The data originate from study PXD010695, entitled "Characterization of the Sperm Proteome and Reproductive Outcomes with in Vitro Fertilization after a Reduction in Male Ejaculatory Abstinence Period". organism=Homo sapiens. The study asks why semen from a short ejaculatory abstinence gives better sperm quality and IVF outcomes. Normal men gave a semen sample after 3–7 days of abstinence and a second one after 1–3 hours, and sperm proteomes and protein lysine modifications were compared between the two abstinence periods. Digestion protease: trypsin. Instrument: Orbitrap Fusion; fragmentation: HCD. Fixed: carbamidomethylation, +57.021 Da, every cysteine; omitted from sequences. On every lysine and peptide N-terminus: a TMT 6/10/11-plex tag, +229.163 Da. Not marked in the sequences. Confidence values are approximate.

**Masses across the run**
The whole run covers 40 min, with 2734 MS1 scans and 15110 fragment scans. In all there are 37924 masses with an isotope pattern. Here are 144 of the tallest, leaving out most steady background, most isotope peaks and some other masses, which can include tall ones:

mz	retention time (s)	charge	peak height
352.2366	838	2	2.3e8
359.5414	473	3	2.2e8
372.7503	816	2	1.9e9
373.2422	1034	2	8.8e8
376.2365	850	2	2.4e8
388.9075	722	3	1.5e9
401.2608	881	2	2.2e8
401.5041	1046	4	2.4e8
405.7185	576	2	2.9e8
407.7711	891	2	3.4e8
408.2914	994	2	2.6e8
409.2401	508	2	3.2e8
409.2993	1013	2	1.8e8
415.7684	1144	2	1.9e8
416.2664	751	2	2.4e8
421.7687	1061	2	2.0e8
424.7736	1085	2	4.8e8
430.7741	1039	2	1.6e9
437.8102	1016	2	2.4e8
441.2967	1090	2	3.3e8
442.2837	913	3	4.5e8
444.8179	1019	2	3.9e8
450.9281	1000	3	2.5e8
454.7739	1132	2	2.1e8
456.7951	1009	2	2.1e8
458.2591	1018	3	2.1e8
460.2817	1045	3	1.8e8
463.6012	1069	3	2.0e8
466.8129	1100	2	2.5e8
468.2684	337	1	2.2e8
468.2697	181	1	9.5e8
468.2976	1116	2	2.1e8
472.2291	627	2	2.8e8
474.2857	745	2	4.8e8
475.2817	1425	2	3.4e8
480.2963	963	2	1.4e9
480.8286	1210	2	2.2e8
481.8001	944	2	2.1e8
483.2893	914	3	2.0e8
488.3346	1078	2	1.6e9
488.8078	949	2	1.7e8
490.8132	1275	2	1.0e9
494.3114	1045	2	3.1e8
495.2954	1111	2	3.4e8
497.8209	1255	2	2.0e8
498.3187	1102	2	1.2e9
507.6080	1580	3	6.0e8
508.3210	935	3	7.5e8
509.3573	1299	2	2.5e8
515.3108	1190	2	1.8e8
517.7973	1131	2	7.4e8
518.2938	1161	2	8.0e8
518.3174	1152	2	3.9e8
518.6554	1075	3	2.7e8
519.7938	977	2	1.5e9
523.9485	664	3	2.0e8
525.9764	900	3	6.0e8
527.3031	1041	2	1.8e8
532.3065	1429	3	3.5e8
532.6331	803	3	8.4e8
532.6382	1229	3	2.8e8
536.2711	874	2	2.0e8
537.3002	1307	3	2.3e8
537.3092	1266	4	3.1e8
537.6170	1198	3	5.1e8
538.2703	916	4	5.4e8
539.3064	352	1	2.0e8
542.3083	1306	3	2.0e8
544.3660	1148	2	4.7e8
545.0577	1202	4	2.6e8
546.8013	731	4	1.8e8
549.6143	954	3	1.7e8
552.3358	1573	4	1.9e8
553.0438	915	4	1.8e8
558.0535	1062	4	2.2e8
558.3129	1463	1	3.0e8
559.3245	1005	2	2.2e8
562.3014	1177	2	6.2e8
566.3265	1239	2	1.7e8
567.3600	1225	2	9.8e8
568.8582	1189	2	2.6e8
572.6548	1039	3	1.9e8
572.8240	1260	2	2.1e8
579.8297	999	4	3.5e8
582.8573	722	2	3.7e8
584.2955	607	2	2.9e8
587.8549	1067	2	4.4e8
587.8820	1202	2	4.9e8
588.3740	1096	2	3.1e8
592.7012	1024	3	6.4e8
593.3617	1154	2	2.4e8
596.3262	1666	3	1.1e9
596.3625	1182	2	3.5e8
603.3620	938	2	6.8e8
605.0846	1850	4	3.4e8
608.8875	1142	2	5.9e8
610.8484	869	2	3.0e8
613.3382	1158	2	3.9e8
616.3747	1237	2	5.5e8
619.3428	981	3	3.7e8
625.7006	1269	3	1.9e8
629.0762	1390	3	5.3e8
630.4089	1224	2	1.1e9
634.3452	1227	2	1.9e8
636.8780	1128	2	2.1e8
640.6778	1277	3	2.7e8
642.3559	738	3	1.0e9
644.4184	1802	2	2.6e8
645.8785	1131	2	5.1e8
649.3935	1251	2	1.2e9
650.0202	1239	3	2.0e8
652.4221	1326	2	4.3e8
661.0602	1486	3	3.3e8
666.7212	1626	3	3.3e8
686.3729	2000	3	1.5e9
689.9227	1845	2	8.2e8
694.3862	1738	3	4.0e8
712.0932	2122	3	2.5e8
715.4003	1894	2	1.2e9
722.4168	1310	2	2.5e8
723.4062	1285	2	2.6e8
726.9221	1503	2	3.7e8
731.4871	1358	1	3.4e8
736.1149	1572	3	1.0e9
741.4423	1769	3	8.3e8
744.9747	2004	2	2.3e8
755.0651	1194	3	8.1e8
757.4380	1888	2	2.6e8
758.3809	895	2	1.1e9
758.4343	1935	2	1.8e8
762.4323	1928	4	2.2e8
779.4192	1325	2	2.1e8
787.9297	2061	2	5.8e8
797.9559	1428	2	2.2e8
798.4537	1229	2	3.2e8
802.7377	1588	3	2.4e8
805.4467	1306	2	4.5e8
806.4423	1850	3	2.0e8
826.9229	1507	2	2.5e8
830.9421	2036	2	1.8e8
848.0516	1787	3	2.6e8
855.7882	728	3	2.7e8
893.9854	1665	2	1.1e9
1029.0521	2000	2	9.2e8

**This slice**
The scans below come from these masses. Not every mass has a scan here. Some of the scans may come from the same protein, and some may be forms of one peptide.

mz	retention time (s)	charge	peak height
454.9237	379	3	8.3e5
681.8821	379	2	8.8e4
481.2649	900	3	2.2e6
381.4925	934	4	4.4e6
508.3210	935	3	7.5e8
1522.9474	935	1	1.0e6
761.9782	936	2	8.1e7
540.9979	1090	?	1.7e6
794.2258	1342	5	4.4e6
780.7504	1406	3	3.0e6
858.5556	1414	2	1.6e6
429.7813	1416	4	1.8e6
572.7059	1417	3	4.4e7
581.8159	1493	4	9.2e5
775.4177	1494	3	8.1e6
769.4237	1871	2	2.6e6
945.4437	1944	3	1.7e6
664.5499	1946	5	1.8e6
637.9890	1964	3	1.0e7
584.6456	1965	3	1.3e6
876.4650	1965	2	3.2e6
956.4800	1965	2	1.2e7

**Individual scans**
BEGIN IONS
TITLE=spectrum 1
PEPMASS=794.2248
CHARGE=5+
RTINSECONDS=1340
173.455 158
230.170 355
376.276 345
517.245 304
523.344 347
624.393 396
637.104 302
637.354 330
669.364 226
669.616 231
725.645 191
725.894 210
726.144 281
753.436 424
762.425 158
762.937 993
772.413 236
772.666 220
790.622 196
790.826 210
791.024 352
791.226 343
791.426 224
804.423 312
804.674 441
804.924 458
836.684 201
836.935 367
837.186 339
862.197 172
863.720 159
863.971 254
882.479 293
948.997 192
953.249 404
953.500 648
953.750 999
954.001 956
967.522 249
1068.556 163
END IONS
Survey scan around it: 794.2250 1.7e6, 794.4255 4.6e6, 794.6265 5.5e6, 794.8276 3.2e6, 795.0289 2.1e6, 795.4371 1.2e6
Identified fragments: {"376.276": "y_1+ +K", "523.344": "y_2+ +F", "624.393": "y_3+ +T", "753.436": "y_4+ +E", "882.479": "y_5+ +E", "1068.556": "y_6+ +W", "517.245": "b_3+ +DGD", "790.622": "p-H2O^5", "790.826": "p-NH3^5", "230.170": "cleaved tag", "791.024": "p-NH3^5 isotope", "791.226": "p-NH3^5 2nd isotope", "791.426": "p-NH3^5 3rd isotope"}
Rank 1: DGDKPEETQGKAEKDEPGAWEETFK [90%]

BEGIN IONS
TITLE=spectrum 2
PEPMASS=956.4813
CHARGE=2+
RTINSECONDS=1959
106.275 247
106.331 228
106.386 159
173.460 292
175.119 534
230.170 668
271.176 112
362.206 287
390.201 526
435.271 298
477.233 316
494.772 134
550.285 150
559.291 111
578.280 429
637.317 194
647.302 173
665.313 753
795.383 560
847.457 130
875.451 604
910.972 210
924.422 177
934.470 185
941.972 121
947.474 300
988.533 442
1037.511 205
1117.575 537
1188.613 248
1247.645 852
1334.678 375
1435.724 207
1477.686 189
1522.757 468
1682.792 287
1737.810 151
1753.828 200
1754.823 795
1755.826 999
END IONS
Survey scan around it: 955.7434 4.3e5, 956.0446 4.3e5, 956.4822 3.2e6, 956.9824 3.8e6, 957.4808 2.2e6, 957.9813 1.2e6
Identified fragments: {"175.119": "y_1+ +R", "435.271": "y_3+ +FL", "795.383": "y_6+ +ACE", "924.422": "y_7+ +E", "1037.511": "y_8+ +L", "1247.645": "y_10+ +PL", "1334.678": "y_11+ +S", "1435.724": "y_12+ +T", "1522.757": "y_13+ +S", "390.201": "b_1+ +C", "477.233": "b_2+ +S", "578.280": "b_3+ +T", "665.313": "b_4+ +S", "875.451": "b_6+ +PL", "988.533": "b_7+ +L", "1117.575": "b_8+ +E", "1188.613": "b_9+ +A", "1477.686": "b_11+ +CE", "271.176": "y_2-NH3+", "647.302": "b_4-H2O+", "362.206": "a_1+", "550.285": "a_3+", "637.317": "a_4+", "847.457": "a_6+", "947.474": "p-H2O++", "230.170": "cleaved tag"}
Rank 1: CSTSPLLEACEFLR [99%]

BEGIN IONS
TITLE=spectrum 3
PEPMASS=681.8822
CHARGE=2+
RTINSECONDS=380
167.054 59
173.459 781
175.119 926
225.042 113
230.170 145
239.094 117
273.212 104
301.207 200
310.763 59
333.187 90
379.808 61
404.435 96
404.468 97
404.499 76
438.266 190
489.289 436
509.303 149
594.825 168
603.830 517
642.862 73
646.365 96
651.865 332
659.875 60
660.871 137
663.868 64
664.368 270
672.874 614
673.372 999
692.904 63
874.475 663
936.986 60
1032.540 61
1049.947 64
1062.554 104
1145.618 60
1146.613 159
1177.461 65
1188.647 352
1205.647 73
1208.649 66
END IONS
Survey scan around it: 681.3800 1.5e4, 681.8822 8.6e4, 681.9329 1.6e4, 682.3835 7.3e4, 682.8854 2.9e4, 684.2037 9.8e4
Identified fragments: {"175.119": "y_1+ +R", "489.289": "y_4+ +TGR", "1062.554": "y_9+", "301.207": "b_1+ +A", "438.266": "b_2+ +H", "509.303": "b_3+ +A", "646.365": "b_4+ +H", "874.475": "b_6+ +LD", "1032.540": "b_8+ +TG", "1188.647": "b_9+ +R", "594.825": "b_9++", "273.212": "a_1+", "672.874": "p-H2O++", "673.372": "p-NH3++", "230.170": "cleaved tag"}
Rank 1: AHAHLDTGRR [99%]

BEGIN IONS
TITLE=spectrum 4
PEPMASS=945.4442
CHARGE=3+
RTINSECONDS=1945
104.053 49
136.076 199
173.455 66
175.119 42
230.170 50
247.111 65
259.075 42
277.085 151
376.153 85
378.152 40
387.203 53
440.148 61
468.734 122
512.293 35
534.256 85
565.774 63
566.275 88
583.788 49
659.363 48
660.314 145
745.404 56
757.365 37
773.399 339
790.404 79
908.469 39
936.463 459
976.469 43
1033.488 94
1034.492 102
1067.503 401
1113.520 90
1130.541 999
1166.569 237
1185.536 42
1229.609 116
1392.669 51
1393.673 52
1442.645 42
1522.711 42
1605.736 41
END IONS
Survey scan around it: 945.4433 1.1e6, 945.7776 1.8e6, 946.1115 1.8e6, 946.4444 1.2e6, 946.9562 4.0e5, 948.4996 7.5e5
Identified fragments: {"175.119": "y_1+ +R", "512.293": "y_4+ +SHL", "659.363": "y_5+ +F", "790.404": "y_6+ +M", "976.469": "y_8+ +GE", "1033.488": "y_9+ +G", "1130.541": "y_10+ +P", "565.774": "y_10++", "1229.609": "y_11+ +V", "1392.669": "y_12+ +Y", "660.314": "b_4+", "773.399": "b_5+ +L", "936.463": "b_6+ +Y", "1067.503": "b_7+ +M", "1166.569": "b_8+ +V", "1442.645": "b_10+ +M(+15.99)E", "1113.520": "y_10-NH3+", "745.404": "a_5+", "908.469": "a_6+", "247.111": "internal-VM(+15.99)", "259.075": "internal-M(+15.99)E-H2O", "277.085": "internal-M(+15.99)E", "376.153": "internal-VM(+15.99)E", "378.152": "internal-MVM(+15.99)", "440.148": "internal-M(+15.99)EY", "104.053": "imm M", "136.076": "imm Y", "230.170": "cleaved tag", "566.275": "y_10++ isotope", "1034.492": "y_9+ isotope", "1393.673": "y_12+ isotope"}
Rank 1: DNSNLYMVM(+15.99)EYVPGGEMFSHLR [99%]

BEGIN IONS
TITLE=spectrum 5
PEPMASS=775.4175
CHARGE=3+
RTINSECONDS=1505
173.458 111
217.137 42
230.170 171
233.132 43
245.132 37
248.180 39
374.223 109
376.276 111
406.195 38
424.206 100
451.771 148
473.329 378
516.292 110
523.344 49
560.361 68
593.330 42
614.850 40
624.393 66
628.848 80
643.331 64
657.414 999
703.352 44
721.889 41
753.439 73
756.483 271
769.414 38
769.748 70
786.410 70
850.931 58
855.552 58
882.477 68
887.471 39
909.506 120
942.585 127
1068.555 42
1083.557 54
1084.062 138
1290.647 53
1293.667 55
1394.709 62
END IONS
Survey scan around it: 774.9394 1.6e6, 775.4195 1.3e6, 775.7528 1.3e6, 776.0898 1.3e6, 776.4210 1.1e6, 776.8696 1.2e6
Against scan 1, the neutral mass is about 1642.86 Da lighter. Recurring here: that scan's y_1+, y_2+, y_3+, y_4+, y_5+ and y_6+.
Identified fragments: {"376.276": "y_1+ +K", "523.344": "y_2+ +F", "624.393": "y_3+ +T", "753.439": "y_4+ +E", "882.477": "y_5+ +E", "1068.555": "y_6+ +W", "1293.667": "y_9+ +PGA", "451.771": "b_4++", "516.292": "b_5++ +E", "593.330": "b_7++ +PG", "628.848": "b_8++ +A", "721.889": "b_9++ +W", "786.410": "b_10++ +E", "850.931": "b_11++ +E", "703.352": "y_10-NH3++", "769.414": "p-H2O+++", "769.748": "p-NH3+++", "230.170": "cleaved tag"}
Rank 1: AEKDEPGAWEETFK [99%]

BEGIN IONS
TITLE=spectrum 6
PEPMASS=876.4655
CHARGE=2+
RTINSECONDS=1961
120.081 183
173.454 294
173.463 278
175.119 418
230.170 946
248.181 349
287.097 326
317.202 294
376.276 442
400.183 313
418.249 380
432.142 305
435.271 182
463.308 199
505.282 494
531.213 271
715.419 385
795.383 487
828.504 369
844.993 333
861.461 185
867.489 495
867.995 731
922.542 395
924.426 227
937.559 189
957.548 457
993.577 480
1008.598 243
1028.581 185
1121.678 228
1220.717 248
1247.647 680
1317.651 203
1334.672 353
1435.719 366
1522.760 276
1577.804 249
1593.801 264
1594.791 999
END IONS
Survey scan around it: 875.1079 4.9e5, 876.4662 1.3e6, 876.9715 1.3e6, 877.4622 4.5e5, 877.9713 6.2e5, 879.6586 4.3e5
Compared with scan 2, this peptide measures about 160.03 Da lighter. The two peak together, so the shorter may have broken off the longer in the ion source. Recurring here: that scan's y_1+, y_3+, y_6+, y_7+, y_10+, y_11+ and y_12+. Shifted by that mass: that scan's b_2+ to 317.202 (b_1+ here), b_3+ to 418.249 (b_2+ here), b_4+ to 505.282 (b_3+ here), b_6+ to 715.419 (b_5+ here), b_7+ to 828.504 (b_6+ here).
Identified fragments: {"175.119": "y_1+ +R", "435.271": "y_3+ +FL", "795.383": "y_6+ +ACE", "924.426": "y_7+ +E", "1247.647": "y_10+ +PLL", "1334.672": "y_11+ +S", "1435.719": "y_12+ +T", "317.202": "b_1+ +S", "418.249": "b_2+ +T", "505.282": "b_3+ +S", "715.419": "b_5+ +PL", "828.504": "b_6+ +L", "957.548": "b_7+ +E", "1028.581": "b_8+ +A", "1317.651": "b_10+ +CE", "1577.804": "b_12+ +FL", "120.081": "imm F", "230.170": "cleaved tag"}
Rank 1: STSPLLEACEFLR [99%]

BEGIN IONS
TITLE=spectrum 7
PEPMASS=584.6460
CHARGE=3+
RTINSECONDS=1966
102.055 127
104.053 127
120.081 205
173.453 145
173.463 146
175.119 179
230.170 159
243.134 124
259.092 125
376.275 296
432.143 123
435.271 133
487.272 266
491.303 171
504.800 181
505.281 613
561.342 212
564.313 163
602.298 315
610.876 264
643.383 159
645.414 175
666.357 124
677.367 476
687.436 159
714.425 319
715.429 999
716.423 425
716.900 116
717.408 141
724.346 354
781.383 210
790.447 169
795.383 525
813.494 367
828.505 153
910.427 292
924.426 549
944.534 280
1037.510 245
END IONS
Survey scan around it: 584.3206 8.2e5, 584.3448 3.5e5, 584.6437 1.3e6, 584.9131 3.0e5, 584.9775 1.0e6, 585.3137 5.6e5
Same neutral mass as scan 6, in a different charge state and at about the same time. The peaks in common include scan 6's b_3+, b_6+, y_1+, y_3+, y_6+ and y_7+.
Identified fragments: {"175.119": "y_1+ +R", "435.271": "y_3+ +FL", "564.313": "y_4+ +E", "724.346": "y_5+ +C", "795.383": "y_6+ +A", "924.426": "y_7+ +E", "1037.510": "y_8+ +L", "505.281": "b_3+ +STS", "828.505": "b_6+ +PLL", "487.272": "b_3-H2O+", "243.134": "internal-LE", "102.055": "imm E", "120.081": "imm F", "230.170": "cleaved tag"}
Rank 1: STSPLLEACEFLR [99%]

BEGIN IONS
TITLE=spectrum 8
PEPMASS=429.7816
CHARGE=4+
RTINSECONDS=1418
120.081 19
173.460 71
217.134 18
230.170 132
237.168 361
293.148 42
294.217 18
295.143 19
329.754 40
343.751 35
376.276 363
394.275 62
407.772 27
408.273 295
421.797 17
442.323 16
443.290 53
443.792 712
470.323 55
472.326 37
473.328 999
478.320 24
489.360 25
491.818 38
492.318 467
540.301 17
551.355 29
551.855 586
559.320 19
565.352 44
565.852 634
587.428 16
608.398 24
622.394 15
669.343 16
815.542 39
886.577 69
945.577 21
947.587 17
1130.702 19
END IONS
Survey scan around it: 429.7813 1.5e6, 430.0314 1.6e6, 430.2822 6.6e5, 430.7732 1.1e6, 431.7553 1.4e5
Identified fragments: {"376.276": "y_1+ +K", "473.328": "y_2+ +P", "237.168": "y_2++", "587.428": "b_1+ +K", "294.217": "b_1++", "343.751": "b_2++ +V", "815.542": "b_3+ +E", "408.273": "b_3++", "886.577": "b_4+ +A", "443.792": "b_4++", "492.318": "b_5++ +P", "1130.702": "b_6+ +F", "565.852": "b_6++", "622.394": "b_7++ +I", "120.081": "imm F", "230.170": "cleaved tag"}
Rank 1: KVEAPFIPK [99%]

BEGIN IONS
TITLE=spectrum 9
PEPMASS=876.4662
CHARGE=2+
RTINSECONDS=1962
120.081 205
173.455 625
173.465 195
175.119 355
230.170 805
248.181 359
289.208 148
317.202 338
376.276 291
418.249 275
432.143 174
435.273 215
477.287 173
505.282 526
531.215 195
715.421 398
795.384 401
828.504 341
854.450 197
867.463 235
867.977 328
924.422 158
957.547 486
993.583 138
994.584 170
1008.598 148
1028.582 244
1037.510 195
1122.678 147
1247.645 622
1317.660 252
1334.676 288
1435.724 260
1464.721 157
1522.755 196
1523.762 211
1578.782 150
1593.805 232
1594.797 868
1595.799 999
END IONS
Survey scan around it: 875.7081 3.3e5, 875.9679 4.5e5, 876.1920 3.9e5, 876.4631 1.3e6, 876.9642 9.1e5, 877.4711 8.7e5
Same precursor as scan 6 and at about the same time. Shared peaks include that scan's b_10+, y_1+, y_3+, y_6+, y_7+, y_10+, y_11+ and y_12+.
Identified fragments: {"175.119": "y_1+ +R", "435.273": "y_3+ +FL", "795.384": "y_6+ +ACE", "924.422": "y_7+ +E", "1037.510": "y_8+ +L", "1247.645": "y_10+ +PL", "1334.676": "y_11+ +S", "1435.724": "y_12+ +T", "317.202": "b_1+ +S", "418.249": "b_2+ +T", "505.282": "b_3+ +S", "715.421": "b_5+ +PL", "828.504": "b_6+ +L", "957.547": "b_7+ +E", "1028.582": "b_8+ +A", "1317.660": "b_10+ +CE", "1464.721": "b_11+ +F", "289.208": "a_1+", "477.287": "a_3+", "867.463": "p-H2O++", "120.081": "imm F", "230.170": "cleaved tag"}
Rank 1: STSPLLEACEFLR [99%]

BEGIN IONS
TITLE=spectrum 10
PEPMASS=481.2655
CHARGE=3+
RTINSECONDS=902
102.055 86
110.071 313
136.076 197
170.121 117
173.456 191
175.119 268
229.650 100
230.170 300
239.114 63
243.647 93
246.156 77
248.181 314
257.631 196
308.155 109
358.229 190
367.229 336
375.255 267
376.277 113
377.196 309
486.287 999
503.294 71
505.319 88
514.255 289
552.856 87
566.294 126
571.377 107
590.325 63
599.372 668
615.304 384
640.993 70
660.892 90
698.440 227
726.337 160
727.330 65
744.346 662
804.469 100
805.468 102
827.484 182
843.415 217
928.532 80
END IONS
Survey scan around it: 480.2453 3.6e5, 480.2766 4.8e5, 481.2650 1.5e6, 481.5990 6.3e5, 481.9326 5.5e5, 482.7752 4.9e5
Identified fragments: {"175.119": "y_1+ +R", "246.156": "y_2+ +A", "377.196": "y_3+ +M", "514.255": "y_4+ +H", "257.631": "y_4++", "615.304": "y_5+ +T", "308.155": "y_5++", "744.346": "y_6+ +E", "843.415": "y_7+ +V", "358.229": "b_1+ +Q", "486.287": "b_2+ +Q", "599.372": "b_3+ +L", "698.440": "b_4+ +V", "827.484": "b_5+ +E", "928.532": "b_6+ +T", "726.337": "y_6-H2O+", "571.377": "a_3+", "239.114": "internal-TH", "102.055": "imm E", "110.071": "imm H", "230.170": "cleaved tag"}
Rank 1: QQLVETHMAR [99%]

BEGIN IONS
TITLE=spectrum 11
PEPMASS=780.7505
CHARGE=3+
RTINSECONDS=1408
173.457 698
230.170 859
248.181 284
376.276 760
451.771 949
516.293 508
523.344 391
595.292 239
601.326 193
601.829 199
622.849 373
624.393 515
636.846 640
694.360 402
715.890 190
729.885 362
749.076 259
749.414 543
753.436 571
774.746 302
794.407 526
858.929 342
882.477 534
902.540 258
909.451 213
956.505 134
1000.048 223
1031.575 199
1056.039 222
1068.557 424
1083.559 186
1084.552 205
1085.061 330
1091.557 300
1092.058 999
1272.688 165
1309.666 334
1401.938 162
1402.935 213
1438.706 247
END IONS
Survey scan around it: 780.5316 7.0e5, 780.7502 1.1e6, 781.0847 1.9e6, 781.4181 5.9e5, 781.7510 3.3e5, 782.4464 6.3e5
Against scan 5, this peptide measures about 16.00 Da heavier. Shared peaks include that scan's b_4++, b_5++, y_1+, y_2+, y_3+, y_4+, y_5+ and y_6+. Shifted by that mass, divided by the ion's charge: that scan's b_7++ to 601.326, b_8++ to 636.846, b_9++ to 729.885, b_10++ to 794.407, b_11++ to 858.929.
Identified fragments: {"376.276": "y_1+ +K", "523.344": "y_2+ +F", "624.393": "y_3+ +T", "753.436": "y_4+ +E", "882.477": "y_5+ +E", "1068.557": "y_6+ +W", "1309.666": "y_9+ +P(+15.99)GA", "1438.706": "y_10+ +E", "902.540": "b_4+", "451.771": "b_4++", "1031.575": "b_5+ +E", "516.293": "b_5++", "601.326": "b_7++ +P(+15.99)G", "1272.688": "b_8+ +A", "636.846": "b_8++", "729.885": "b_9++ +W", "794.407": "b_10++ +E", "858.929": "b_11++ +E", "909.451": "b_12++ +T", "774.746": "p-H2O+++", "230.170": "cleaved tag", "601.829": "b_7++ isotope"}
Rank 1: AEKDEP(+15.99)GAWEETFK [75%]

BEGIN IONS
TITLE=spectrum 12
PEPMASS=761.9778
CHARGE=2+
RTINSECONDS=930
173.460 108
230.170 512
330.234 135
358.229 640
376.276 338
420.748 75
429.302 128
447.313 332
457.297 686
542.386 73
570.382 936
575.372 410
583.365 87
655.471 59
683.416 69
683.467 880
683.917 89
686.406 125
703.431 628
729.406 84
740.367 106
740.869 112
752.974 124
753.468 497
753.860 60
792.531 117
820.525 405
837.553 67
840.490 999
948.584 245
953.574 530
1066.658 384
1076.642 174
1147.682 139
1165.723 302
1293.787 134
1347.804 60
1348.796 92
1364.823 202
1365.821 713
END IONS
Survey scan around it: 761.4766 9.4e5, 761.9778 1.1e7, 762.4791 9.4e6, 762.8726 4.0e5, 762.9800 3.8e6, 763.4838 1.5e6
Identified fragments: {"376.276": "y_1+ +K", "447.313": "y_2+ +A", "575.372": "y_3+ +Q", "703.431": "y_4+ +Q", "840.490": "y_5+ +H", "420.748": "y_5++", "953.574": "y_6+ +L", "1066.658": "y_7+ +L", "1165.723": "y_8+ +V", "583.365": "y_8++", "358.229": "b_1+ +Q", "457.297": "b_2+ +V", "570.382": "b_3+ +L", "683.467": "b_4+ +L", "820.525": "b_5+ +H", "948.584": "b_6+ +Q", "1076.642": "b_7+ +Q", "1147.682": "b_8+ +A", "686.406": "y_4-NH3+", "330.234": "a_1+", "429.302": "a_2+", "542.386": "a_3+", "655.471": "a_4+", "792.531": "a_5+", "752.974": "p-H2O++", "753.468": "p-NH3++", "230.170": "cleaved tag"}
Rank 1: QVLLHQQAK [99%]

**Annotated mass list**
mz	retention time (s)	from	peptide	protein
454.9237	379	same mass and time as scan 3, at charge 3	AHAHLDTGRR	GANAB
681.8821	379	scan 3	AHAHLDTGRR	GANAB
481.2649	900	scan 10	QQLVETHMAR	APP
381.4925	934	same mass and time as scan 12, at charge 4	QVLLHQQAK	LTF
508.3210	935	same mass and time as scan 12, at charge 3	QVLLHQQAK	LTF
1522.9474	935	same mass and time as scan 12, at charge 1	QVLLHQQAK	LTF
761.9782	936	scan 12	QVLLHQQAK	LTF
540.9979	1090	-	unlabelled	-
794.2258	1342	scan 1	DGDKPEETQGKAEKDEPGAWEETFK	GANAB
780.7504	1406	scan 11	AEKDEP(+15.99)GAWEETFK (uncertain)	GANAB, if the peptide is right
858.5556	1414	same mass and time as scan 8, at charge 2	KVEAPFIPK	PRKACA (or a close relative)
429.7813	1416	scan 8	KVEAPFIPK	PRKACA (or a close relative)
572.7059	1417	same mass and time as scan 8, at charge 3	KVEAPFIPK	PRKACA (or a close relative)
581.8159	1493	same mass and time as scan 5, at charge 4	AEKDEPGAWEETFK	GANAB
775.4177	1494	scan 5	AEKDEPGAWEETFK	GANAB
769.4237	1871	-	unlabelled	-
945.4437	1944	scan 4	DNSNLYMVM(+15.99)EYVPGGEMFSHLR	PRKACA (or a close relative)
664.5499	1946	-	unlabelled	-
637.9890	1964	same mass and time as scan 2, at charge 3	CSTSPLLEACEFLR	LTF
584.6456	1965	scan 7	STSPLLEACEFLR	LTF
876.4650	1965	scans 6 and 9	STSPLLEACEFLR	LTF
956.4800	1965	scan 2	CSTSPLLEACEFLR	LTF

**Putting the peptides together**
- Scans 1, 3 and 5: 3 peptides of Neutral alpha-glucosidase AB (GANAB, Q14697). These scans cover residues 207-231 and 675-684 of its 944 residues. Scan 11 may belong here too.
- Scans 2, 6, 7, 9 and 12: 3 peptides of Lactotransferrin (LTF, P02788). These scans cover residues 630-638 and 696-709 of its 710 residues.
- Scans 4 and 8: 2 peptides of cAMP-dependent protein kinase catalytic subunit alpha (PRKACA, P17612). These scans cover residues 113-134 and 310-318 of its 351 residues. Each could also come from a close relative.